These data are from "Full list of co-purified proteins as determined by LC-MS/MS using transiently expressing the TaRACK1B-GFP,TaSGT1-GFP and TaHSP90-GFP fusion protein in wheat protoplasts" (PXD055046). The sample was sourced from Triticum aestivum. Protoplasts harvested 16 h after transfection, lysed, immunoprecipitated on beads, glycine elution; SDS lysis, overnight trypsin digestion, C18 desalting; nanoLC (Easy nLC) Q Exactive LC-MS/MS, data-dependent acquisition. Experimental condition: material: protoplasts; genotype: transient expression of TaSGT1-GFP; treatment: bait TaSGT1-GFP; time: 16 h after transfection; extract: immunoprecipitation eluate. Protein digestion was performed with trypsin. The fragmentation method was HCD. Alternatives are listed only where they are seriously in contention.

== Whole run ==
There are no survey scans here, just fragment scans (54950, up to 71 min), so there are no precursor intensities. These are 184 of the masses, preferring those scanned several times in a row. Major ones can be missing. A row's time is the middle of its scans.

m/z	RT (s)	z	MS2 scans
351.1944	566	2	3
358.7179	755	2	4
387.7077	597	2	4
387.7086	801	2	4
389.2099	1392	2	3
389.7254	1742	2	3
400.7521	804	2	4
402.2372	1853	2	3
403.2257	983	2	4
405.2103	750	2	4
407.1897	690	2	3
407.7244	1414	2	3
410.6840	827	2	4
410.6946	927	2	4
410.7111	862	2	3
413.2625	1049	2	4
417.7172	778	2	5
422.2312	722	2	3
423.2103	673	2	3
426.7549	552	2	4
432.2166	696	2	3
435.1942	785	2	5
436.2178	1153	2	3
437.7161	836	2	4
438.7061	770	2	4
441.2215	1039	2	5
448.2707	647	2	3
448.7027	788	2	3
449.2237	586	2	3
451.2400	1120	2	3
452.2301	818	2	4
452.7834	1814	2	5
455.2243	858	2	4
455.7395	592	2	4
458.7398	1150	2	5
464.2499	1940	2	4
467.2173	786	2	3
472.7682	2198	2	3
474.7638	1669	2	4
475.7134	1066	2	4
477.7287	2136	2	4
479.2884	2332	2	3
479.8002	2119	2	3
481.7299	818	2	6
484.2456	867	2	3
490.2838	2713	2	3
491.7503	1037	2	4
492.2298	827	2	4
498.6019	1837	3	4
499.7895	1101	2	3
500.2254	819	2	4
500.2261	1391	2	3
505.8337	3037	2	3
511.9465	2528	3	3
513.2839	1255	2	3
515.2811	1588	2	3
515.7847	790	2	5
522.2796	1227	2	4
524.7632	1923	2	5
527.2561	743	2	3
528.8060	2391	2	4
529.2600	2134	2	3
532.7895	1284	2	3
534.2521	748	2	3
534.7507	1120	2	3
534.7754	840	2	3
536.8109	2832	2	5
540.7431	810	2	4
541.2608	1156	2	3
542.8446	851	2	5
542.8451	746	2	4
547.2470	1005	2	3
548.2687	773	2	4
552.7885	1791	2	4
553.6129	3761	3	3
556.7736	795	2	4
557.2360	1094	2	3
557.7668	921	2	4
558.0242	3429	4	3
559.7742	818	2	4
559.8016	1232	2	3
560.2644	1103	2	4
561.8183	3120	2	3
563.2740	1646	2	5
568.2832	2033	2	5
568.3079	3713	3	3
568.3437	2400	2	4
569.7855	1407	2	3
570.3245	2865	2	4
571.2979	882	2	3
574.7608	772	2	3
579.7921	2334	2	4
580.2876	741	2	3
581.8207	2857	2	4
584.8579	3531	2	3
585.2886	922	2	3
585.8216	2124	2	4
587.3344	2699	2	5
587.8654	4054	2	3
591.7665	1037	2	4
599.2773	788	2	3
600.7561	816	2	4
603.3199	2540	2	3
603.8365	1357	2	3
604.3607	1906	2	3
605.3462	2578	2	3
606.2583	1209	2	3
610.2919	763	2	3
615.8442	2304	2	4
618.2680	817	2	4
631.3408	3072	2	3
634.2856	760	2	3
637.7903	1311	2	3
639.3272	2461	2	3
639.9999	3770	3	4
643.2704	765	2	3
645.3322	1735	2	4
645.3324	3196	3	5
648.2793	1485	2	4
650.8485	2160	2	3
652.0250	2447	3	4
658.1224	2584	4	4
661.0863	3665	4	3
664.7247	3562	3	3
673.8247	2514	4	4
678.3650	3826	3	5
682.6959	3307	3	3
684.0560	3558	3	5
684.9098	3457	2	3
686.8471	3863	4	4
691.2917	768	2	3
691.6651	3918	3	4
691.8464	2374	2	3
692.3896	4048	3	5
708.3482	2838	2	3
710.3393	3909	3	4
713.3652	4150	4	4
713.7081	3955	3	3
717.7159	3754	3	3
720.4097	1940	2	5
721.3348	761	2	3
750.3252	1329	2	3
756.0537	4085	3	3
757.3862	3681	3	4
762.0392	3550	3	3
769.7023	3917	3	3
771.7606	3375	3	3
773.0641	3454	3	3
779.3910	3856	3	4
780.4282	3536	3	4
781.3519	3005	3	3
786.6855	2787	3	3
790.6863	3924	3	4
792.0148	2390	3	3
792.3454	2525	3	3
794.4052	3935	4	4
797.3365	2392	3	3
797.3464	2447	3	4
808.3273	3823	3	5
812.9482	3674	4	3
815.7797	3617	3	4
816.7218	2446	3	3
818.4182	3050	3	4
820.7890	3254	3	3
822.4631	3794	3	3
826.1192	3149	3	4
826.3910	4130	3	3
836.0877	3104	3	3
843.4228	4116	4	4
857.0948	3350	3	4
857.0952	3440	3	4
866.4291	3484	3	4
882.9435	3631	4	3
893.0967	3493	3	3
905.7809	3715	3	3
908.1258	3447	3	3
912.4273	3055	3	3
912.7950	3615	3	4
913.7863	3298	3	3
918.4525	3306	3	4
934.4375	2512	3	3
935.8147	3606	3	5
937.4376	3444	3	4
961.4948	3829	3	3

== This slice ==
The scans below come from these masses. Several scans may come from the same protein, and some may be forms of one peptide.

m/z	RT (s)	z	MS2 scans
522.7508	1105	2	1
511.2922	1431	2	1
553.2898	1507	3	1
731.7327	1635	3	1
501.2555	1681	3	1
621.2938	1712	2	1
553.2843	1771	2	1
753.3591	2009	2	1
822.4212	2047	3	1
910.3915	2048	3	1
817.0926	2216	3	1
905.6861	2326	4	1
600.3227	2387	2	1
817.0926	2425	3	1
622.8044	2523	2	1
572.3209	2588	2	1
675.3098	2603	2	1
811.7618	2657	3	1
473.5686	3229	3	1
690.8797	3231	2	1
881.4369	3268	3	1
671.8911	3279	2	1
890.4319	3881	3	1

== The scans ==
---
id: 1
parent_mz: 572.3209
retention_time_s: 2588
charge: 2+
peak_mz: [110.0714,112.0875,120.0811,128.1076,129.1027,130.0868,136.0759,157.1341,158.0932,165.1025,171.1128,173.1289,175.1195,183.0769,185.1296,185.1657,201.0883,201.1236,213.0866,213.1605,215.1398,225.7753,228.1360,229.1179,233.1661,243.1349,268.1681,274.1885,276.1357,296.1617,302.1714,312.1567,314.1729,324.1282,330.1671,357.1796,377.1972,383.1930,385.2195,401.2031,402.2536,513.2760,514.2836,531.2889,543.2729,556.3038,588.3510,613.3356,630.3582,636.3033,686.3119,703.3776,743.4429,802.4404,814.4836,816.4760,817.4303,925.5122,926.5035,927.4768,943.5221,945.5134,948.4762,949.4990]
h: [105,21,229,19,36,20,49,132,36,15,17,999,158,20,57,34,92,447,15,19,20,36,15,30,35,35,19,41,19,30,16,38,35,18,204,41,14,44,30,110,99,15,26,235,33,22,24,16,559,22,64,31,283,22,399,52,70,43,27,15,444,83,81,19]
Sequence: SLEAIVEQVR
Probability: 99%
Could also be: none
Peaks accounted for: 112.0875 is immonium R-NH3; 157.1341 is int(AI-CO); 158.0932 is y1-NH3+; 173.1289 is a2+; 175.1195 is y1+; 183.0769 is int(EA-H2O); 185.1296 is int(AI); 185.1657 is int(IV-CO); 201.0883 is int(EA); 201.1236 is b2+; 213.1605 is int(IV); 215.1398 is int(LE-CO); 228.1360 is int(QV); 229.1179 is int(VE); 243.1349 is int(LE); 274.1885 is y2+; 296.1617 is int(LEA-H2O); 302.1714 is a3+; 312.1567 is b3-H2O+; 314.1729 is int(LEA); 330.1671 is b3+; 357.1796 is int(VEQ); 383.1930 is b4-H2O+; 385.2195 is y3-NH3+; 401.2031 is b4+; 513.2760 is y4-H2O+; 514.2836 is b5+; 531.2889 is y4+; 613.3356 is y5-NH3+; 630.3582 is y5+; 743.4429 is y6+; 814.4836 is y7+; 925.5122 is y8-H2O+; 926.5035 is y8-NH3+; 943.5221 is y8+

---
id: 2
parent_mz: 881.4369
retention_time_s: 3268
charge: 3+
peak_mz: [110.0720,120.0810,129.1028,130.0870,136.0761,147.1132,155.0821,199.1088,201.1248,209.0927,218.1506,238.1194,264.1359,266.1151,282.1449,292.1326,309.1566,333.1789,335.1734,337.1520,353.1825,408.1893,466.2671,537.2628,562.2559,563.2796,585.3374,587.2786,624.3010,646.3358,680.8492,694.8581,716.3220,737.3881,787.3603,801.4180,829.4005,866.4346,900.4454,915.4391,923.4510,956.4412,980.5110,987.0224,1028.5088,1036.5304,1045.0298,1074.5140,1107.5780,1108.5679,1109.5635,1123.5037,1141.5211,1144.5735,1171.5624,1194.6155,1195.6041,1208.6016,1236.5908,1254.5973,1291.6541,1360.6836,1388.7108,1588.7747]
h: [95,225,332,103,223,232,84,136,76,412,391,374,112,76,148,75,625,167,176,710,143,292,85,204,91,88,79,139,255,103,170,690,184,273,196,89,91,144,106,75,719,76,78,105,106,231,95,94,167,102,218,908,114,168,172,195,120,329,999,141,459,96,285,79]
Sequence: EPGAAEDSIRDLPPSAIGELSGFDAK
Probability: 99%
Could also be: none
Peaks accounted for: 120.0810 is immonium F; 129.1028 is y1-H2O+; 130.0870 is y1-NH3+; 147.1132 is y1+; 155.0821 is int(PG); 199.1088 is a2+; 201.1248 is y2-NH3+; 209.0927 is b2-H2O+; 218.1506 is y2+; 264.1359 is int(PPS-H2O); 266.1151 is b3-H2O+; 282.1449 is int(PPS); 292.1326 is int(SGF); 333.1789 is y3+; 337.1520 is b4-H2O+; 353.1825 is int(PPSA); 408.1893 is b5-H2O+; 466.2671 is int(PPSAI); 537.2628 is y5+; 562.2559 is b11-H2O++; 624.3010 is y6+; 646.3358 is y13++; 694.8581 is y14++; 737.3881 is y7+; 866.4346 is y8+; 923.4510 is y9+; 987.0224 is y19++; 1036.5304 is y10+; 1107.5780 is y11+; 1123.5037 is b11-H2O+; 1141.5211 is b11+; 1144.5735 is y22++; 1171.5624 is y23-NH3++; 1194.6155 is y12+; 1208.6016 is y24++; 1236.5908 is b12-H2O+; 1254.5973 is b12+; 1291.6541 is y13+; 1388.7108 is y14+; 1588.7747 is b16-H2O+

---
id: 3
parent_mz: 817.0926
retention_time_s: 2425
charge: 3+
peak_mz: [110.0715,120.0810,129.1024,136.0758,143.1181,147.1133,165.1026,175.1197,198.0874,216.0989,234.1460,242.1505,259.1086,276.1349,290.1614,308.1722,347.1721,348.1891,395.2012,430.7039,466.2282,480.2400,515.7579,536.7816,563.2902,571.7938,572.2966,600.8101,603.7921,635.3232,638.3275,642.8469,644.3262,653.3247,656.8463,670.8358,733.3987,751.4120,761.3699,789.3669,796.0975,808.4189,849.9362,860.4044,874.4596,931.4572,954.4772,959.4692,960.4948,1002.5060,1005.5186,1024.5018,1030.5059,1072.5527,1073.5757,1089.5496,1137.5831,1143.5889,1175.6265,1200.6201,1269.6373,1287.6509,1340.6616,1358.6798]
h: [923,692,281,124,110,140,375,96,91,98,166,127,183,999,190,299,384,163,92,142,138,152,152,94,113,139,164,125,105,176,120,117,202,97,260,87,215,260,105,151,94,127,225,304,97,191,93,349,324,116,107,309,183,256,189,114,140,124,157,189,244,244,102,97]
Sequence: GIHSDKLPPVMHITDLTM(+15.99)VNSK
Probability: 99%
Could also be: none
Peaks accounted for: 110.0715 is immonium H; 129.1024 is y1-H2O+; 143.1181 is a2+; 147.1133 is y1+; 234.1460 is y2+; 290.1614 is b3-H2O+; 308.1722 is b3+; 348.1891 is y3+; 395.2012 is b4+; 638.3275 is b6+; 656.8463 is b12++; 733.3987 is b7-H2O+; 751.4120 is b7+; 808.4189 is y7+; 849.9362 is y15++; 1024.5018 is y9+; 1137.5831 is y10+; 1175.6265 is b11+

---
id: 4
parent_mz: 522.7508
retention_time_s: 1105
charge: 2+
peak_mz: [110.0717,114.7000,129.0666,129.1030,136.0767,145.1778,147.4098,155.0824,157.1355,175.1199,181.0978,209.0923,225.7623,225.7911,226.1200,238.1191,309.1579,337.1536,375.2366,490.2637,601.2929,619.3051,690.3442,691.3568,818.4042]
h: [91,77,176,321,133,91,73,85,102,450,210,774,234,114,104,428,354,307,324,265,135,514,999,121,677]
Sequence: EPGAAEDSIR
Probability: 98%
Could also be: none
Peaks accounted for: 129.0666 is int(GA); 155.0824 is int(PG); 175.1199 is y1+; 209.0923 is b2-H2O+; 226.1200 is int(PGA); 337.1536 is b4-H2O+; 375.2366 is y3+; 490.2637 is y4+; 601.2929 is y5-H2O+; 619.3051 is y5+; 690.3442 is y6+; 818.4042 is y8+

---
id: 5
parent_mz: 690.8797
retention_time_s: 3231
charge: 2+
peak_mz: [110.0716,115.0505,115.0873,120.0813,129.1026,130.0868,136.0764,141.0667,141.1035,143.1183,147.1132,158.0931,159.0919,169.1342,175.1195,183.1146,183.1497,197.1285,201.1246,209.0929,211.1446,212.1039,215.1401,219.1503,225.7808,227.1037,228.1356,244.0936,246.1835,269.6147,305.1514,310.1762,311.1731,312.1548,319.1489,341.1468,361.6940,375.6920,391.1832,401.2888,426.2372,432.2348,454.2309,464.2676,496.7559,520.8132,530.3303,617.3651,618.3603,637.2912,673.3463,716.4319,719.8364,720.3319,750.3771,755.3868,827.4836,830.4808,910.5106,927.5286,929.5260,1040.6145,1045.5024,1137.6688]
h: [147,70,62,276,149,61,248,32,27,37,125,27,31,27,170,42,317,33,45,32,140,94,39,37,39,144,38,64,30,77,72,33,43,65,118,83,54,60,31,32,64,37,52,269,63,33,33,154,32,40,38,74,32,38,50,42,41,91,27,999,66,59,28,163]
Sequence: GGEPLPNVSELLR
Probability: 99%
Could also be: none
Peaks accounted for: 115.0505 is b2+; 158.0931 is y1-NH3+; 175.1195 is y1+; 183.1497 is int(PL-CO); 209.0929 is int(EP-H2O); 211.1446 is int(PL); 212.1039 is int(PN); 227.1037 is int(EP); 244.0936 is b3+; 311.1731 is int(PNV); 341.1468 is b4+; 401.2888 is y3+; 426.2372 is a5+; 454.2309 is b5+; 464.2676 is y8++; 520.8132 is y9++; 530.3303 is y4+; 617.3651 is y5+; 716.4319 is y6+; 830.4808 is y7+; 910.5106 is y8-NH3+; 927.5286 is y8+; 1040.6145 is y9+; 1137.6688 is y10+

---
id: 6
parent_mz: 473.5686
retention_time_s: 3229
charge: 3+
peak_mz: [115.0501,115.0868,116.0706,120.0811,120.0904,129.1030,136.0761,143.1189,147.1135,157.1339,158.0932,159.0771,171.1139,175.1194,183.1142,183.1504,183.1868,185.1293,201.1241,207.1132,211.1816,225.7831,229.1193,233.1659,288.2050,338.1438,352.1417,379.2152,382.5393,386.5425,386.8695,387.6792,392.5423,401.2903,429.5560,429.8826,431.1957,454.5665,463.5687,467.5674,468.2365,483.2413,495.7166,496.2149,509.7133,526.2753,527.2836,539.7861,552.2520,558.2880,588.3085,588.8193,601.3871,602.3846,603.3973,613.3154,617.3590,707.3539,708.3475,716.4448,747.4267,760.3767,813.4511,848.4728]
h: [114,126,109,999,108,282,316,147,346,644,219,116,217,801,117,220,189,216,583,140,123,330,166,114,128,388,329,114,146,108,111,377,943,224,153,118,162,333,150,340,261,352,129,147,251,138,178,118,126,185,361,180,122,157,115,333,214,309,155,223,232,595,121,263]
Compared with scan 5, the neutral mass is about 37.94 Da heavier. Recurring here: that scan's b2+, y1+ and y3+. Moved by the same mass, divided by the ion's charge: scan 5's y8++ to 483.2413, y9++ to 539.7861.
Sequence: GGEPLPNVSELLR and a calcium ion in place of two protons (+37.947 Da), position not fixed by the fragments
Probability: 90%
Could also be: none
Peaks accounted for: 115.0501 is b2+; 158.0932 is y1-NH3+; 175.1194 is y1+; 288.2050 is y2+; 392.5423 is y10+++; 401.2903 is y3+; 454.5665 is y12+++; 467.5674 is precursor-H2O+++; 483.2413 is y8++; 539.7861 is y9++; 588.3085 is y10++

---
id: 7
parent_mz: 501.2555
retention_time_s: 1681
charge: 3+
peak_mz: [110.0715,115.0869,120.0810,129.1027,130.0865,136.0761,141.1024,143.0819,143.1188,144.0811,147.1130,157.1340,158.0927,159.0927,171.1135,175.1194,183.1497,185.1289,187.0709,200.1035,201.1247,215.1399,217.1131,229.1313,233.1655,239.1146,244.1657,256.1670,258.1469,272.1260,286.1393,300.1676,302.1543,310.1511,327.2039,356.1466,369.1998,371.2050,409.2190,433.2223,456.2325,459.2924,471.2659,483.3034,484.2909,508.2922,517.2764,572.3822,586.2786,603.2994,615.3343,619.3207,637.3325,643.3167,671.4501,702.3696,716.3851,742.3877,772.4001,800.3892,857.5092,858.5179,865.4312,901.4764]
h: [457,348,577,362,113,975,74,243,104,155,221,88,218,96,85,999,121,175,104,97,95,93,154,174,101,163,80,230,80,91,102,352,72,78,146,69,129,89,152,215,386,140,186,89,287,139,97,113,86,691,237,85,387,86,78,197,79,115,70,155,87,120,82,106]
Sequence: HTAVVEYVFSGHR
Probability: 99%
Could also be: none
Peaks accounted for: 110.0715 is immonium H; 120.0810 is immonium F; 136.0761 is immonium Y; 143.1188 is int(AV-CO); 158.0927 is y1-NH3+; 171.1135 is int(AV); 175.1194 is y1+; 239.1146 is b2+; 302.1543 is y5++; 310.1511 is b3+; 369.1998 is y3+; 409.2190 is b4+; 433.2223 is y7++; 456.2325 is y4+; 508.2922 is b5+; 586.2786 is y5-NH3+; 603.2994 is y5+; 619.3207 is b6-H2O+; 637.3325 is b6+; 702.3696 is y6+; 772.4001 is a7+; 800.3892 is b7+; 865.4312 is y7+
Probably mixed in: AAGEVLALQK (2+), giving 143.0819 is b2+; 147.1130 is y1+; 200.1035 is b3+; 459.2924 is y4+; 572.3822 is y5+; 671.4501 is y6+; 857.5092 is y8+

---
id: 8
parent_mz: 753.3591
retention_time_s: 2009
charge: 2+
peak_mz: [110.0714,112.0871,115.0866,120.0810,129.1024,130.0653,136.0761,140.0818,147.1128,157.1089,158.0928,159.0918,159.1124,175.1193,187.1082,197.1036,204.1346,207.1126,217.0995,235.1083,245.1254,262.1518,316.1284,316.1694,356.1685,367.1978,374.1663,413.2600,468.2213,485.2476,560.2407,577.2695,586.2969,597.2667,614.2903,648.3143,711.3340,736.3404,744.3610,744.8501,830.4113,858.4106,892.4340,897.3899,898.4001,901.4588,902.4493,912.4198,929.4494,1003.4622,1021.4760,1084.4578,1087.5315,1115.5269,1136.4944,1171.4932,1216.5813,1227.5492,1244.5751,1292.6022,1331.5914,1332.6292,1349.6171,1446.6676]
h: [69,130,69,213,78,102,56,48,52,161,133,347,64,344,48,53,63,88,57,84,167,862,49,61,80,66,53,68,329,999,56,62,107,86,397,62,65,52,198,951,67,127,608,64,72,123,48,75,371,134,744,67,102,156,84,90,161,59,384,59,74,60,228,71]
Sequence: RGGVDEPFAWESR
Probability: 99%
Could also be: none
Peaks accounted for: 112.0871 is immonium R-NH3; 120.0810 is immonium F; 157.1089 is y1-H2O+; 158.0928 is y1-NH3+; 159.0918 is immonium W; 175.1193 is y1+; 197.1036 is b2-NH3+; 245.1254 is y2-NH3+; 262.1518 is y2+; 316.1284 is int(WE); 374.1663 is y3-NH3+; 468.2213 is b5-NH3+; 485.2476 is b5+; 560.2407 is y4-NH3+; 577.2695 is y4+; 586.2969 is a6+; 597.2667 is b6-NH3+; 614.2903 is b6+; 648.3143 is y5+; 711.3340 is b7+; 744.3610 is precursor-H2O++; 744.8501 is precursor-NH3++; 830.4113 is a8+; 858.4106 is b8+; 892.4340 is y7+; 901.4588 is a9+; 912.4198 is b9-NH3+; 929.4494 is b9+; 1003.4622 is y8-H2O+; 1021.4760 is y8+; 1087.5315 is a10+; 1115.5269 is b10+; 1136.4944 is y9+; 1216.5813 is a11+; 1227.5492 is b11-NH3+; 1244.5751 is b11+; 1292.6022 is y11+; 1331.5914 is b12+; 1349.6171 is y12+

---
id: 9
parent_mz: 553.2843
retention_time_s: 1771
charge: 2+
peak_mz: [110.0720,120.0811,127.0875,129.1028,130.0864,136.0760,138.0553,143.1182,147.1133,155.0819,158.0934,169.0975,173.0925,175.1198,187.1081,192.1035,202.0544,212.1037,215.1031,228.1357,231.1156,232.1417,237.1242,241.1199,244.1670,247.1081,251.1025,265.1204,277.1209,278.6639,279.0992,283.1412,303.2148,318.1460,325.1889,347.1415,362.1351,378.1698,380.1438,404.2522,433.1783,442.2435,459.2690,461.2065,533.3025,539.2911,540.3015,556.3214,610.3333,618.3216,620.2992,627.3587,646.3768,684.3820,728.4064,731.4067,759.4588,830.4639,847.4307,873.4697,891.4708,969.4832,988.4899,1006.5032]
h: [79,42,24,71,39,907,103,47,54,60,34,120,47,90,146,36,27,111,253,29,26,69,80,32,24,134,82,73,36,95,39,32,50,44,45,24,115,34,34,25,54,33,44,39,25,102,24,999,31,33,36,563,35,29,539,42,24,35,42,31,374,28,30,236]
Sequence: VDYTAPNIGR
Probability: 99%
Could also be: none
Peaks accounted for: 136.0760 is immonium Y; 155.0819 is int(TA-H2O); 158.0934 is y1-NH3+; 169.0975 is int(AP); 173.0925 is int(TA); 175.1198 is y1+; 187.1081 is a2+; 212.1037 is int(PN); 215.1031 is b2+; 228.1357 is int(NI); 232.1417 is y2+; 237.1242 is int(YT-CO); 247.1081 is int(YT-H2O); 251.1025 is int(DY-CO); 265.1204 is int(YT); 278.6639 is y5++; 279.0992 is int(DY); 283.1412 is int(APN); 325.1889 is int(PNI); 362.1351 is int(DYT-H2O); 378.1698 is b3+; 380.1438 is int(DYT); 442.2435 is y4-NH3+; 459.2690 is y4+; 461.2065 is b4-H2O+; 539.2911 is y5-NH3+; 556.3214 is y5+; 610.3333 is y6-NH3+; 627.3587 is y6+; 728.4064 is y7+; 891.4708 is y8+; 988.4899 is y9-H2O+; 1006.5032 is y9+

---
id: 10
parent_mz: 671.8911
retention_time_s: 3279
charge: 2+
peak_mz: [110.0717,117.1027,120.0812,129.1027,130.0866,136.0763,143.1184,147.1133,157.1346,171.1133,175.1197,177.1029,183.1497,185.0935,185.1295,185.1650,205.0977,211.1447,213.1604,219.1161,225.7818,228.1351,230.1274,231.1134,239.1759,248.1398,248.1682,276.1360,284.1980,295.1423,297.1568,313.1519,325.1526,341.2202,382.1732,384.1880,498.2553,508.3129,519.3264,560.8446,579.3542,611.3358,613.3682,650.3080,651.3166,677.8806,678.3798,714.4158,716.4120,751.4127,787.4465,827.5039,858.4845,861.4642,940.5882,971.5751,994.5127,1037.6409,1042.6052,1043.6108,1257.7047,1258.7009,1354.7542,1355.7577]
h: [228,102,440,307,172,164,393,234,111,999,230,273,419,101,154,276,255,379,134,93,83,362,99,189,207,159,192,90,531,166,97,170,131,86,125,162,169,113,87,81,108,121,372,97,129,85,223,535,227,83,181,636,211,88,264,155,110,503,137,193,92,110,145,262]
Sequence: GFTPLITPEIVR
Probability: 99%
Could also be: none
Peaks accounted for: 120.0812 is immonium F; 175.1197 is y1+; 177.1029 is a2+; 205.0977 is b2+; 519.3264 is y9++; 560.8446 is y10-H2O++; 613.3682 is y5+; 714.4158 is y6+; 827.5039 is y7+; 940.5882 is y8+; 1037.6409 is y9+
Probably mixed in: VALVQFPSQALAAHAFITK (3+), giving 147.1133 is y1+; 171.1133 is b2+; 284.1980 is b3+; 508.3129 is y4+; 579.3542 is y5+; 716.4120 is y6+; 787.4465 is y7+; 858.4845 is y8+; 971.5751 is y9+; 1042.6052 is y10+; 1257.7047 is y12+; 1354.7542 is y13+

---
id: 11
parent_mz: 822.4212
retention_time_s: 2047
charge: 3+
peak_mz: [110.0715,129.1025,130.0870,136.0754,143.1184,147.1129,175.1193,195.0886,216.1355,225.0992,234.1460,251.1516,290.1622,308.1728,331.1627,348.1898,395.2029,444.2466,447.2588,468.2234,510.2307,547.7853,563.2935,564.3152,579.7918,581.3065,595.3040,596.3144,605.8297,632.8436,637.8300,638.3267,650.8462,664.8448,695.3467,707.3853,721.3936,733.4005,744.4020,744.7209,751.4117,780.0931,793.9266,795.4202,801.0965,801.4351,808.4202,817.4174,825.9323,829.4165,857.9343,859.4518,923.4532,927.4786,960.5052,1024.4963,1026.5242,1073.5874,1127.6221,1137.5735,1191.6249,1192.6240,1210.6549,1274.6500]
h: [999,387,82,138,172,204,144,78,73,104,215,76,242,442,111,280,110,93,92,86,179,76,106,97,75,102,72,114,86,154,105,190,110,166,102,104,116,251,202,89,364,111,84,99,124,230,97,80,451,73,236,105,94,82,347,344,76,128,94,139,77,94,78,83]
Relative to scan 3, this peptide measures about 15.99 Da heavier. Shared peaks include that scan's b6+, b7+, y1+, y2+, y3+, y7+, y9+ and y10+. Shifted by that mass, divided by the ion's charge: that scan's b11+ to 1191.6249, b12++ to 664.8448, y15++ to 857.9343.
Sequence: GIHSDKLPPVM(+15.99)HITDLTM(+15.99)VNSK
Probability: 99%
Could also be: none
Peaks accounted for: 110.0715 is immonium H; 129.1025 is y1-H2O+; 130.0870 is y1-NH3+; 143.1184 is a2+; 147.1129 is y1+; 216.1355 is y2-H2O+; 225.0992 is int(HS); 234.1460 is y2+; 251.1516 is int(IH); 290.1622 is b3-H2O+; 308.1728 is b3+; 331.1627 is y3-NH3+; 348.1898 is y3+; 395.2029 is b4+; 444.2466 is int(SDKL); 447.2588 is y4+; 468.2234 is int(HSDK); 510.2307 is b5+; 596.3144 is b11++; 605.8297 is y11-CH4SO++; 637.8300 is y11++; 638.3267 is b6+; 664.8448 is b12++; 695.3467 is y6+; 721.3936 is b13++; 733.4005 is b7-H2O+; 751.4117 is b7+; 801.0965 is precursor-CH4SO+++; 801.4351 is precursor-CH4SO+++ M+1; 808.4202 is y7+; 825.9323 is y15-CH4SO++; 829.4165 is b15++; 857.9343 is y15++; 859.4518 is y8-CH4SO+; 923.4532 is y8+; 927.4786 is b17-H2O++; 960.5052 is y9-CH4SO+; 1024.4963 is y9+; 1073.5874 is y10-CH4SO+; 1127.6221 is b11-CH4SO+; 1137.5735 is y10+; 1191.6249 is b11+; 1192.6240 is b11+ M+1; 1274.6500 is y11+

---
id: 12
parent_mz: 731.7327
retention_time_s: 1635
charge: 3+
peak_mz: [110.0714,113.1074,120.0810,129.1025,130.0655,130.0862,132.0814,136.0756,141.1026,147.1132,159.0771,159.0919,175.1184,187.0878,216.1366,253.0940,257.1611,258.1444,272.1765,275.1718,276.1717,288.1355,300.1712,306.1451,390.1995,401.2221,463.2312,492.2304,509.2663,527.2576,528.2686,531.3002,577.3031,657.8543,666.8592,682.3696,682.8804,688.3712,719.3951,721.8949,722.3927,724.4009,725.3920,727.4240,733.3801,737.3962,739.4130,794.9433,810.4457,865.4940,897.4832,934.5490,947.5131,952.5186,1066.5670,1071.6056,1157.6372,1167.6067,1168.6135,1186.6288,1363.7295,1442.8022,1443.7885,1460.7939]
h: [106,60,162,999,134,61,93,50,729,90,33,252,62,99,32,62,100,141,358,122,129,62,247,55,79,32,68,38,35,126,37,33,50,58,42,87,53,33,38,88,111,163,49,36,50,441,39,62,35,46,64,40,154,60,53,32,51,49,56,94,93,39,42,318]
Sequence: IWTGFKPPVTNSKPIHDQK
Probability: 99%
Could also be: none
Peaks accounted for: 110.0714 is immonium H; 120.0810 is immonium F; 129.1025 is y1-H2O+; 130.0862 is y1-NH3+; 147.1132 is y1+; 159.0771 is int(TG); 159.0919 is immonium W; 187.0878 is y3-NH3++; 216.1366 is int(SK); 253.0940 is int(HD); 257.1611 is y2-H2O+; 258.1444 is y2-NH3+; 272.1765 is a2+; 275.1718 is y2+; 276.1717 is int(FK); 288.1355 is int(WT); 300.1712 is b2+; 306.1451 is int(TGF); 390.1995 is y3+; 401.2221 is b3+; 463.2312 is int(PIHD); 527.2576 is y4+; 682.3696 is y12++; 721.8949 is y13-H2O++; 722.3927 is y13-NH3++; 737.3962 is y6+; 794.9433 is y14++; 865.4940 is y7+; 947.5131 is y17++; 952.5186 is y8+; 1066.5670 is y9+; 1167.6067 is y10+; 1168.6135 is y10+ M+1; 1363.7295 is y12+; 1460.7939 is y13+

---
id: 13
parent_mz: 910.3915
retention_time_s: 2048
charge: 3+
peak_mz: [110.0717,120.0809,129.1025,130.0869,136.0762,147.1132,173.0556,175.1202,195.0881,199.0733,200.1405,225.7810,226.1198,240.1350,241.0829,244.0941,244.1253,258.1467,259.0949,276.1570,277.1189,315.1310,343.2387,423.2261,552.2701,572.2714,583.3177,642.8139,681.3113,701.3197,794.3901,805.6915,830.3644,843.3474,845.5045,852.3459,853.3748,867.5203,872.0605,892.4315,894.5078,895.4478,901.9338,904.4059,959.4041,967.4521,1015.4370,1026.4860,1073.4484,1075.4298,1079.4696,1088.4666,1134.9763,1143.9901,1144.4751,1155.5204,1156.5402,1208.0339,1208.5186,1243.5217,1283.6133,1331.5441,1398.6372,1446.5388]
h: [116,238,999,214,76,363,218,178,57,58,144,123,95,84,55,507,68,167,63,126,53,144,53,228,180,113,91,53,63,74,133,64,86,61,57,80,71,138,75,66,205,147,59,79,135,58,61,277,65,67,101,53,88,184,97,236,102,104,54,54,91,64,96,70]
Sequence: DGAAKEEEENEEDKEMTLEEFEK
Probability: 99%
Could also be: none
Peaks accounted for: 120.0809 is immonium F; 129.1025 is y1-H2O+; 130.0869 is y1-NH3+; 147.1132 is y1+; 173.0556 is b2+; 200.1405 is int(AK); 241.0829 is int(EE-H2O); 244.0941 is b3+; 258.1467 is y2-H2O+; 259.0949 is int(EE); 276.1570 is y2+; 277.1189 is int(EF); 315.1310 is b4+; 423.2261 is y3+; 552.2701 is y4+; 572.2714 is b6+; 681.3113 is y5+; 701.3197 is b7+; 794.3901 is y6+; 830.3644 is b8+; 843.3474 is b15-H2O++; 852.3459 is b15++; 872.0605 is y22+++; 895.4478 is y7+; 904.4059 is precursor-H2O+++; 959.4041 is b9+; 1026.4860 is y8+; 1073.4484 is b10+; 1079.4696 is y17++; 1134.9763 is y18-H2O++; 1143.9901 is y18++; 1155.5204 is y9+; 1208.0339 is y19++; 1243.5217 is y20++; 1283.6133 is y10+; 1331.5441 is b12+; 1398.6372 is y11+; 1446.5388 is b13+

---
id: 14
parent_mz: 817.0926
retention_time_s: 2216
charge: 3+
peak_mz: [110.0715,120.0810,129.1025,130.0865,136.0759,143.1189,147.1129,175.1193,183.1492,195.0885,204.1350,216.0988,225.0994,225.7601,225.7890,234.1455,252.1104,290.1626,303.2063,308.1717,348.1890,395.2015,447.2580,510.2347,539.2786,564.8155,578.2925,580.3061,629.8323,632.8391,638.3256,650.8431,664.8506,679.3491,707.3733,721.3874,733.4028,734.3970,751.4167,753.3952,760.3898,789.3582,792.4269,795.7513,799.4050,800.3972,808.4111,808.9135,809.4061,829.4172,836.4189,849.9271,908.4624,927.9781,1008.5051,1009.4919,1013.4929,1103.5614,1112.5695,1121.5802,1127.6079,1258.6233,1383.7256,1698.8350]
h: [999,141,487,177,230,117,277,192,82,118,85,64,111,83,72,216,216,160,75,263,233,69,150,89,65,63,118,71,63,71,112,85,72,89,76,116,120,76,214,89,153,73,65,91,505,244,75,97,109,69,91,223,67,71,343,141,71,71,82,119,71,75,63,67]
The same precursor as scan 3, but 3 min earlier. A modification may sit on another residue here, which would move the fragments between the two sites. Shared peaks include scan 3's b3+, b4+, b6+, b7+, y1+, y2+, y3+ and y15++.
Sequence: GIHSDKLPPVM(+15.99)HITDLTMVNSK
Probability: 99%
Could also be: none
Peaks accounted for: 110.0715 is immonium H; 129.1025 is y1-H2O+; 130.0865 is y1-NH3+; 143.1189 is a2+; 147.1129 is y1+; 225.0994 is int(HS); 234.1455 is y2+; 290.1626 is b3-H2O+; 308.1717 is b3+; 348.1890 is y3+; 395.2015 is b4+; 447.2580 is y4+; 510.2347 is b5+; 578.2925 is y5+; 629.8323 is y11++; 638.3256 is b6+; 664.8506 is b12++; 679.3491 is y6+; 721.3874 is b13++; 733.4028 is b7-H2O+; 734.3970 is b7-NH3+; 751.4167 is b7+; 760.3898 is y20+++; 792.4269 is y7+; 829.4172 is b15++; 849.9271 is y15++; 927.9781 is b17-NH3++; 1008.5051 is y9+; 1103.5614 is y10-H2O+; 1121.5802 is y10+; 1258.6233 is y11+; 1698.8350 is y15+

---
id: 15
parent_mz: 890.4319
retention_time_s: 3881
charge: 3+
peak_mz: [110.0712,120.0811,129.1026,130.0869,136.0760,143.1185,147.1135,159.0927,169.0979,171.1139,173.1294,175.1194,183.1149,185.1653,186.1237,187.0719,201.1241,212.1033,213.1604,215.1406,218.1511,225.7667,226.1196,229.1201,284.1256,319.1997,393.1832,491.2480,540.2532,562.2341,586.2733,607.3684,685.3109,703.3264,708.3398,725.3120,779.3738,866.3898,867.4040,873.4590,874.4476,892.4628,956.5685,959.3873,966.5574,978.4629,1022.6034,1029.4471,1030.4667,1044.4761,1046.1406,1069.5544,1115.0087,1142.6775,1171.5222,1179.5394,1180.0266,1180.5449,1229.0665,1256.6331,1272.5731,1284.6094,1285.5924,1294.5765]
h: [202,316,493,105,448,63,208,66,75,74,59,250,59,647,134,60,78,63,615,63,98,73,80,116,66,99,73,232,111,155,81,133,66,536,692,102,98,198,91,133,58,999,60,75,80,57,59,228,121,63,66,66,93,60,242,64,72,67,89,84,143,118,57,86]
Sequence: IVVEGTDSFSNIIGSVYYPDGDTAK with a sodium ion in place of a proton (+21.982 Da); the site is not settled
Probability: 90%
Could also be: none
Peaks accounted for: 120.0811 is immonium F; 129.1026 is y1-H2O+; 130.0869 is y1-NH3+; 136.0760 is immonium Y; 143.1185 is int(IG-CO); 147.1135 is y1+; 171.1139 is int(IG); 185.1653 is a2+; 187.0719 is int(EG); 201.1241 is y2-NH3+; 213.1604 is b2+; 218.1511 is y2+; 229.1201 is int(VE); 319.1997 is y3+; 491.2480 is y5+; 685.3109 is y7-H2O+; 703.3264 is y7+; 866.3898 is y8+; 1029.4471 is y9+; 1115.0087 is y21++; 1171.5222 is b11+; 1179.5394 is y22++; 1229.0665 is y23++; 1272.5731 is y12+; 1284.6094 is b12+

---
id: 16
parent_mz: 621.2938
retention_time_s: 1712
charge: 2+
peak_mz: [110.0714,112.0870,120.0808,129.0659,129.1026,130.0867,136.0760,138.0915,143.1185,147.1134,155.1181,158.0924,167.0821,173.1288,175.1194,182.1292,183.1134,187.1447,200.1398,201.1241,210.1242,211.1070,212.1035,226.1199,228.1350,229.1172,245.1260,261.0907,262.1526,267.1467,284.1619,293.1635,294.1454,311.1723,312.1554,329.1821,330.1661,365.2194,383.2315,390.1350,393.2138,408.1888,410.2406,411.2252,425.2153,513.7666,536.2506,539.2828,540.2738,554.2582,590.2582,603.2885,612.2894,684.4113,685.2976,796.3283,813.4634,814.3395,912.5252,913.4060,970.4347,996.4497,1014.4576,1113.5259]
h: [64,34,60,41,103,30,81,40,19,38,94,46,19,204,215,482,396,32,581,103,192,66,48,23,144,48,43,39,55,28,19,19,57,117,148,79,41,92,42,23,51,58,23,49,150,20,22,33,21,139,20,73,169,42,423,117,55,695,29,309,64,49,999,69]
Sequence: QVTVEMEYSR
Probability: 99%
Could also be: none
Peaks accounted for: 112.0870 is immonium R-NH3; 136.0760 is immonium Y; 158.0924 is y1-NH3+; 173.1288 is int(VT-CO); 175.1194 is y1+; 183.1134 is int(VT-H2O); 200.1398 is a2+; 201.1241 is int(VT); 210.1242 is b2-H2O+; 211.1070 is b2-NH3+; 228.1350 is b2+; 229.1172 is int(VE); 245.1260 is y2-NH3+; 261.0907 is int(EM); 262.1526 is y2+; 311.1723 is b3-H2O+; 312.1554 is b3-NH3+; 329.1821 is b3+; 330.1661 is int(TVE); 390.1350 is int(EME); 408.1888 is y3-NH3+; 410.2406 is b4-H2O+; 411.2252 is b4-NH3+; 425.2153 is y3+; 536.2506 is y4-H2O+; 539.2828 is b5-H2O+; 554.2582 is y4+; 612.2894 is precursor-H2O++; 685.2976 is y5+; 796.3283 is y6-H2O+; 814.3395 is y6+; 913.4060 is y7+; 996.4497 is y8-H2O+; 1014.4576 is y8+; 1113.5259 is y9+

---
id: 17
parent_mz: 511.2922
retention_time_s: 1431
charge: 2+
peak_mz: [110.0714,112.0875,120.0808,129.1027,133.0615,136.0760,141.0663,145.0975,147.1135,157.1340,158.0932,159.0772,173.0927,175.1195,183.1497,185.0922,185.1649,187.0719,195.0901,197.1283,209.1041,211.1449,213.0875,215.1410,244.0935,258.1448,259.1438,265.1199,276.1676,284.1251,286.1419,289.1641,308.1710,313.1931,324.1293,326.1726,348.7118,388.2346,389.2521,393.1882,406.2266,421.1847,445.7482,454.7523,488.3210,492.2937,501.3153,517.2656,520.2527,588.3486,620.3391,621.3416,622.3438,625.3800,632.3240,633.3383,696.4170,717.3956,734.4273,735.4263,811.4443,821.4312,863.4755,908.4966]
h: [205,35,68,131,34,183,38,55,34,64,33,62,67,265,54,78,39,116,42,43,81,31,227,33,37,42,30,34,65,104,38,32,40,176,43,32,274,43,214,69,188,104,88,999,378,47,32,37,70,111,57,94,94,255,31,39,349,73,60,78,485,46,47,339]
Sequence: IPDAHVLTR
Probability: 99%
Could also be: none
Peaks accounted for: 110.0714 is immonium H; 112.0875 is immonium R-NH3; 158.0932 is y1-NH3+; 159.0772 is int(DA-CO); 175.1195 is y1+; 183.1497 is a2+; 185.0922 is int(PD-CO); 187.0719 is int(DA); 197.1283 is int(LT-H2O); 209.1041 is int(AH); 211.1449 is b2+; 213.0875 is int(PD); 215.1410 is int(LT); 259.1438 is y2-NH3+; 276.1676 is y2+; 284.1251 is int(PDA); 308.1710 is b6-H2O++; 313.1931 is y5++; 324.1293 is int(DAH); 326.1726 is b3+; 348.7118 is y6++; 389.2521 is y3+; 406.2266 is y7++; 421.1847 is int(PDAH); 445.7482 is y8-H2O++; 454.7523 is y8++; 488.3210 is y4+; 520.2527 is int(PDAHV); 625.3800 is y5+; 633.3383 is b6+; 696.4170 is y6+; 811.4443 is y7+; 908.4966 is y8+

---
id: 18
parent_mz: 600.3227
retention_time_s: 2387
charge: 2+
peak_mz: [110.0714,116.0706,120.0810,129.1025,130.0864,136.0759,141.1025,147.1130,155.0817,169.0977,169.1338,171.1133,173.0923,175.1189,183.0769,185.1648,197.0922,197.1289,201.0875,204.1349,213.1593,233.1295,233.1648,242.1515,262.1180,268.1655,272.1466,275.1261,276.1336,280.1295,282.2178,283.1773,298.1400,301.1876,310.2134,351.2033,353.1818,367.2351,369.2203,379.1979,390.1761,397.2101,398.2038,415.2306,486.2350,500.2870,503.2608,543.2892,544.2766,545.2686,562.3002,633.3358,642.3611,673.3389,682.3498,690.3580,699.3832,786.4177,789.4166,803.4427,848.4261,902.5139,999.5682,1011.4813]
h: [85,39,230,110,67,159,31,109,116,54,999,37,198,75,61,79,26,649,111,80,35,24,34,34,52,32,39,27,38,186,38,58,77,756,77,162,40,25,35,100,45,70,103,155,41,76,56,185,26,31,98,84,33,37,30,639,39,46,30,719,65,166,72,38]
Sequence: EAPVIGAFNPGK
Probability: 99%
Could also be: none
Peaks accounted for: 120.0810 is immonium F; 129.1025 is y1-H2O+; 130.0864 is y1-NH3+; 141.1025 is int(AP-CO); 147.1130 is y1+; 155.0817 is int(PG); 169.0977 is int(AP); 169.1338 is int(PV-CO); 171.1133 is int(IG); 173.0923 is a2+; 183.0769 is b2-H2O+; 185.1648 is int(VI-CO); 197.1289 is int(PV); 201.0875 is b2+; 204.1349 is y2+; 213.1593 is int(VI); 242.1515 is int(IGA); 262.1180 is int(FN); 268.1655 is int(APV); 276.1336 is int(GAF); 280.1295 is b3-H2O+; 283.1773 is y3-H2O+; 298.1400 is b3+; 301.1876 is y3+; 310.2134 is int(PVI); 367.2351 is int(PVIG); 379.1979 is b4-H2O+; 390.1761 is int(GAFN); 397.2101 is b4+; 398.2038 is y4-NH3+; 415.2306 is y4+; 500.2870 is y10++; 545.2686 is y5-NH3+; 562.3002 is y5+; 633.3358 is y6+; 690.3580 is y7+; 786.4177 is y8-NH3+; 803.4427 is y8+; 902.5139 is y9+; 999.5682 is y10+

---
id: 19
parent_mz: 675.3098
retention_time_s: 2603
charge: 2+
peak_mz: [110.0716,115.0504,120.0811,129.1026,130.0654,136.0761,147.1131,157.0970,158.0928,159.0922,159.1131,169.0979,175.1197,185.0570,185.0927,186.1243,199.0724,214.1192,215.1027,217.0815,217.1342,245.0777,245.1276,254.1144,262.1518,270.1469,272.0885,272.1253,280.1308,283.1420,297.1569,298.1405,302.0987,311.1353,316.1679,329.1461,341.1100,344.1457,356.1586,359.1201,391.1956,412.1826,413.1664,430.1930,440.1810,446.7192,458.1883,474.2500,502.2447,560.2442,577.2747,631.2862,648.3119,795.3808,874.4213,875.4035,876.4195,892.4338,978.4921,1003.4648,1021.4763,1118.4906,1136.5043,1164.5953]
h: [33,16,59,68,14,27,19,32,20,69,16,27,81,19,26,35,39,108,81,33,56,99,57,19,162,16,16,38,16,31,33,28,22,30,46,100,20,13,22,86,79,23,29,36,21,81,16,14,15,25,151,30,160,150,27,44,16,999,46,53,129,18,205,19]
Compared with scan 8, this peptide measures about 156.10 Da lighter. The peaks in common include that scan's y1+, y2+, y4+, y5+, y7+, y8+ and y9+. Moved by the same mass: that scan's b5+ to 329.1461 (b4+ here), b6+ to 458.1883 (b5+ here).
Sequence: GGVDEPFAWESR
Probability: 99%
Could also be: none
Peaks accounted for: 115.0504 is b2+; 120.0811 is immonium F; 129.1026 is int(GV-CO); 157.0970 is int(GV); 158.0928 is y1-NH3+; 159.0922 is immonium W; 175.1197 is y1+; 186.1243 is a3+; 199.0724 is int(ES-H2O); 214.1192 is b3+; 215.1027 is int(VD); 217.0815 is int(ES); 245.0777 is int(DE); 245.1276 is y2-NH3+; 262.1518 is y2+; 272.1253 is int(GVD); 311.1353 is b4-H2O+; 316.1679 is int(PFA); 329.1461 is b4+; 344.1457 is int(VDE); 391.1956 is y3+; 430.1930 is a5+; 440.1810 is b5-H2O+; 446.7192 is y7++; 458.1883 is b5+; 502.2447 is int(PFAW); 560.2442 is y4-NH3+; 577.2747 is y4+; 631.2862 is y5-NH3+; 648.3119 is y5+; 795.3808 is y6+; 874.4213 is y7-H2O+; 875.4035 is y7-NH3+; 892.4338 is y7+; 1003.4648 is y8-H2O+; 1021.4763 is y8+; 1118.4906 is y9-H2O+; 1136.5043 is y9+

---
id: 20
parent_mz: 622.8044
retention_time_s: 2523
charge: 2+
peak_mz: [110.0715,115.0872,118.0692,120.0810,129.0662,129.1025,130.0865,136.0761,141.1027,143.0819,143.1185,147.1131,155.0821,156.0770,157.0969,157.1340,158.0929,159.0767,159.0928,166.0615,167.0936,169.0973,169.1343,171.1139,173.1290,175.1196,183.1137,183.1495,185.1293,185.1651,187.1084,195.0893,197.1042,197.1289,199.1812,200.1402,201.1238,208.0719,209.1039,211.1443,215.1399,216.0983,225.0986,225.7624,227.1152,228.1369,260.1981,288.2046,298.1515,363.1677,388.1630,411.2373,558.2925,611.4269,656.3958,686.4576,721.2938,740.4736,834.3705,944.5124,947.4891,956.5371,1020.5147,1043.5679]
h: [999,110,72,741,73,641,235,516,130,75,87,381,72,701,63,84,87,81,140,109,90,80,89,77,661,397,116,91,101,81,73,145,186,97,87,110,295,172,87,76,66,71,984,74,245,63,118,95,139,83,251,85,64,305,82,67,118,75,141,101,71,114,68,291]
Sequence: SHYFDALLAAH
Probability: 99%
Could also be: none
Peaks accounted for: 110.0715 is immonium H; 115.0872 is int(AA-CO); 120.0810 is immonium F; 136.0761 is immonium Y; 143.0819 is int(AA); 156.0770 is y1+; 157.1340 is int(AL-CO); 185.1293 is int(AL); 197.1042 is a2+; 209.1039 is y2-H2O+; 225.0986 is b2+; 227.1152 is y2+; 298.1515 is y3+; 388.1630 is b3+; 411.2373 is y4+; 721.2938 is b6+; 834.3705 is b7+; 1020.5147 is y9+

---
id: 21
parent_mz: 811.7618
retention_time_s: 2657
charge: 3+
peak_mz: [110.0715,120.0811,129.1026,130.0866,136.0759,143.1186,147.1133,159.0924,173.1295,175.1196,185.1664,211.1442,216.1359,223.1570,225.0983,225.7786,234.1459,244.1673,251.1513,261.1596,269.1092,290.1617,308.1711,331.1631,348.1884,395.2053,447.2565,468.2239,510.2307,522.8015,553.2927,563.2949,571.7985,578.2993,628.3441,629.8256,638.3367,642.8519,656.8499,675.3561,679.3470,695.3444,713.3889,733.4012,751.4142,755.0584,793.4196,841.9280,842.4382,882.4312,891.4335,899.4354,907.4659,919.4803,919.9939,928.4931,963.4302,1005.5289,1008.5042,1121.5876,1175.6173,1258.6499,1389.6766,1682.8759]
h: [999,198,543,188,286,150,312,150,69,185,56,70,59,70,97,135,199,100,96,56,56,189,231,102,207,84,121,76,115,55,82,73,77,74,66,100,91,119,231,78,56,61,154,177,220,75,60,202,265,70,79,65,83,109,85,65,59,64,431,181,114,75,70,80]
Against scan 3, the neutral mass is about 15.99 Da lighter. The peaks in common include that scan's b4+, b6+, b7+, b11+, b12++, y1+, y2+ and y3+. Moved by the same mass, divided by the ion's charge: scan 3's y9+ to 1008.5042, y10+ to 1121.5876, y15++ to 841.9280.
Sequence: GIHSDKLPPVMHITDLTMVNSK
Probability: 99%
Could also be: none
Peaks accounted for: 110.0715 is immonium H; 129.1026 is y1-H2O+; 130.0866 is y1-NH3+; 143.1186 is a2+; 147.1133 is y1+; 211.1442 is int(LP); 216.1359 is y2-H2O+; 223.1570 is int(IH-CO); 225.0983 is int(HS); 234.1459 is y2+; 251.1513 is int(IH); 269.1092 is int(MH); 290.1617 is b3-H2O+; 308.1711 is b3+; 331.1631 is y3-NH3+; 348.1884 is y3+; 395.2053 is b4+; 447.2565 is y4+; 468.2239 is int(HSDK); 510.2307 is b5+; 522.8015 is b10++; 578.2993 is y5+; 629.8256 is y11++; 638.3367 is b6+; 656.8499 is b12++; 679.3470 is y6+; 695.3444 is y12++; 713.3889 is b13++; 733.4012 is b7-H2O+; 751.4142 is b7+; 755.0584 is y20+++; 793.4196 is y14++; 841.9280 is y15++; 907.4659 is y8+; 919.4803 is b17-H2O++; 919.9939 is b17-NH3++; 928.4931 is b17++; 1008.5042 is y9+; 1121.5876 is y10+; 1175.6173 is b11+; 1258.6499 is y11+; 1389.6766 is y12+; 1682.8759 is y15+

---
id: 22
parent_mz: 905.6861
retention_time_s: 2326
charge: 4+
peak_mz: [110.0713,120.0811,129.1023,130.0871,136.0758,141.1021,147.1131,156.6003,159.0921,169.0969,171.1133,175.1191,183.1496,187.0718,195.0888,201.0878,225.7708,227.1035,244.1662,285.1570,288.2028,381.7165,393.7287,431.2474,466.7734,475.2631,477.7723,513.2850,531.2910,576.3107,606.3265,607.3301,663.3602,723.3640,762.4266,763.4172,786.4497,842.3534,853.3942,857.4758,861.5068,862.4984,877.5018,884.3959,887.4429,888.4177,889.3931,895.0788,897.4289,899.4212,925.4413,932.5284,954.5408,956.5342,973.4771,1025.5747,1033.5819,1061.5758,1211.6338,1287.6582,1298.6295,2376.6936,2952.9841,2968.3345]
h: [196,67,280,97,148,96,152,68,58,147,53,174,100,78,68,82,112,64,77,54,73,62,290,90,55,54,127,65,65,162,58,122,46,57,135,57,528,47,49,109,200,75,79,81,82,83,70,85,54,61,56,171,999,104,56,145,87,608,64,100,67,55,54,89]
Sequence: RPPNPTVVAEPEGTTNGTTNGDDSGEAPAPLTTAQR isolated at M+1
Probability: 40%
Could also be: RPPNPTVVAEPEGTTN(+0.98)GTTNGDDSGEAPAPLTTAQR, 25%; RPPNPTVVAEPEGTTNGTTN(+0.98)GDDSGEAPAPLTTAQR, 25%
Either deamidation, or the instrument picked a heavier isotope.
Fragments explained for the leading candidate: 141.1021 is int(AP-CO); 169.0969 is int(AP); 171.1133 is int(VA); 175.1191 is y1+; 187.0718 is int(EG); 201.0878 is int(AE); 227.1035 is int(EP); 381.7165 is b7++; 393.7287 is y7++; 431.2474 is b8++; 466.7734 is b9++; 475.2631 is y4+; 477.7723 is y9++; 513.2850 is y10++; 531.2910 is b10++; 576.3107 is y5+; 606.3265 is y12++; 663.3602 is b6+; 723.3640 is b14++; 762.4266 is b7+; 786.4497 is y7+; 857.4758 is y8+; 861.5068 is b8+; 932.5284 is b9+; 954.5408 is y9+; 1025.5747 is y10+; 1033.5819 is a10+; 1061.5758 is b10+; 1211.6338 is y12+; 1287.6582 is b12+

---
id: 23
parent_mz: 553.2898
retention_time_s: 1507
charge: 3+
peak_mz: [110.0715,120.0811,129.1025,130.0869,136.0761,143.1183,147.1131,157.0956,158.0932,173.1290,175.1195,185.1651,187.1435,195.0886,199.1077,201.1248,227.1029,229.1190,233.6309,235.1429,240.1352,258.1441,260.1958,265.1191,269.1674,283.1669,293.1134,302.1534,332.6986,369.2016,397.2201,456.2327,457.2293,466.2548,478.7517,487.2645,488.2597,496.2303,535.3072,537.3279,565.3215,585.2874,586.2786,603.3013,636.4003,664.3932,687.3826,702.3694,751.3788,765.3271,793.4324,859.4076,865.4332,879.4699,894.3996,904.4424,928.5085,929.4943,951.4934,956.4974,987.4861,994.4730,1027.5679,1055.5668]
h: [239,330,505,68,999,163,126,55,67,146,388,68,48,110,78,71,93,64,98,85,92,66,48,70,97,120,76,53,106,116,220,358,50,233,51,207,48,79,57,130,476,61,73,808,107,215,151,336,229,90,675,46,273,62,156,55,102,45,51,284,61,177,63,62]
Against scan 7, the neutral mass is about 156.10 Da heavier. Shared peaks include that scan's y1+, y3+, y4+, y5+, y5++, y6+ and y7+. Shifted by that mass: scan 7's b3+ to 466.2548 (b4+ here), b4+ to 565.3215 (b5+ here), b5+ to 664.3932 (b6+ here), b6+ to 793.4324 (b7+ here), b7+ to 956.4974 (b8+ here).
Sequence: RHTAVVEYVFSGHR
Probability: 99%
Could also be: none
Peaks accounted for: 110.0715 is immonium H; 120.0811 is immonium F; 136.0761 is immonium Y; 158.0932 is y1-NH3+; 175.1195 is y1+; 195.0886 is int(GH); 201.1248 is int(VE-CO); 229.1190 is int(VE); 233.6309 is b4++; 265.1191 is int(EY-CO); 283.1669 is b5++; 293.1134 is int(EY); 302.1534 is y5++; 332.6986 is b6++; 369.2016 is y3+; 397.2201 is b7++; 456.2327 is y4+; 466.2548 is b4+; 478.7517 is b8++; 537.3279 is a5+; 565.3215 is b5+; 585.2874 is y5-H2O+; 586.2786 is y5-NH3+; 603.3013 is y5+; 664.3932 is b6+; 702.3694 is y6+; 751.3788 is y13++; 793.4324 is b7+; 865.4332 is y7+; 928.5085 is a8+; 956.4974 is b8+; 994.4730 is y8+; 1027.5679 is a9+; 1055.5668 is b9+

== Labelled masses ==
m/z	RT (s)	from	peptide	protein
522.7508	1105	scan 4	EPGAAEDSIR	Ribonuclease (A0A3B6JCE1)
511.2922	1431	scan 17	IPDAHVLTR	Ribonuclease (A0A3B6JCE1)
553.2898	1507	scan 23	RHTAVVEYVFSGHR	Ribonuclease (A0A3B6JCE1)
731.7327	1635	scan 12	IWTGFKPPVTNSKPIHDQK	Ribonuclease (A0A3B6JCE1)
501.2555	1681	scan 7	HTAVVEYVFSGHR	Ribonuclease (A0A3B6JCE1)
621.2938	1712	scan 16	QVTVEMEYSR	Ribonuclease (A0A3B6JCE1)
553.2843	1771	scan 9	VDYTAPNIGR	Ribonuclease (A0A3B6JCE1)
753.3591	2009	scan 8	RGGVDEPFAWESR	Ribonuclease (A0A3B6JCE1)
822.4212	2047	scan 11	GIHSDKLPPVM(+15.99)HITDLTM(+15.99)VNSK	Ribonuclease (A0A3B6JCE1)
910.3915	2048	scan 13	DGAAKEEEENEEDKEMTLEEFEK	Hyaluronan/mRNA-binding protein domain-containing protein (A0A077S2Z7)
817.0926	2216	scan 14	GIHSDKLPPVM(+15.99)HITDLTMVNSK	Ribonuclease (A0A3B6JCE1)
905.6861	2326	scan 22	RPPNPTVVAEPEGTTNGTTNGDDSGEAPAPLTTAQR isolated at M+1 (uncertain)	Ribonuclease (A0A3B6JCE1)
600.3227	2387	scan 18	EAPVIGAFNPGK	Ribonuclease (A0A3B6JCE1)
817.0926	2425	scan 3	GIHSDKLPPVMHITDLTM(+15.99)VNSK	Ribonuclease (A0A3B6JCE1)
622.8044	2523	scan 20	SHYFDALLAAH	Ribonuclease (A0A3B6JCE1)
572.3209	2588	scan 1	SLEAIVEQVR	Ribonuclease (A0A3B6JCE1)
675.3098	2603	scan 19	GGVDEPFAWESR	Ribonuclease (A0A3B6JCE1)
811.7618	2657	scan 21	GIHSDKLPPVMHITDLTMVNSK	Ribonuclease (A0A3B6JCE1)
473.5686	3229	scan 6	GGEPLPNVSELLR plus a calcium ion in place of two protons (+37.947 Da), site not determined	Ribonuclease (A0A3B6JCE1)
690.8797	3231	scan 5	GGEPLPNVSELLR	Ribonuclease (A0A3B6JCE1)
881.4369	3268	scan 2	EPGAAEDSIRDLPPSAIGELSGFDAK	Ribonuclease (A0A3B6JCE1)
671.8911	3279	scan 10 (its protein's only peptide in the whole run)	GFTPLITPEIVR	serine--tRNA ligase (A0A3B6KFV6) (rests on one peptide)
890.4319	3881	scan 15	IVVEGTDSFSNIIGSVYYPDGDTAK, carrying a sodium ion in place of a proton (+21.982 Da) at an undetermined site	Ribonuclease (A0A3B6JCE1)

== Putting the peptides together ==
- Scans 1, 2, 3, 4, 5, 6, 7, 8, 9, 11, 12, 14, 15, 16, 17, 18, 19, 20, 21, 22 and 23: 17 peptides of Ribonuclease (A0A3B6JCE1). These scans cover residues 59-71, 87-96, 127-139, 155-180, 190-199, 230-265, 299-323, 367-385, 456-465, 541-551, 560-581, 595-608, 697-705 and 778-789 of its 995 residues.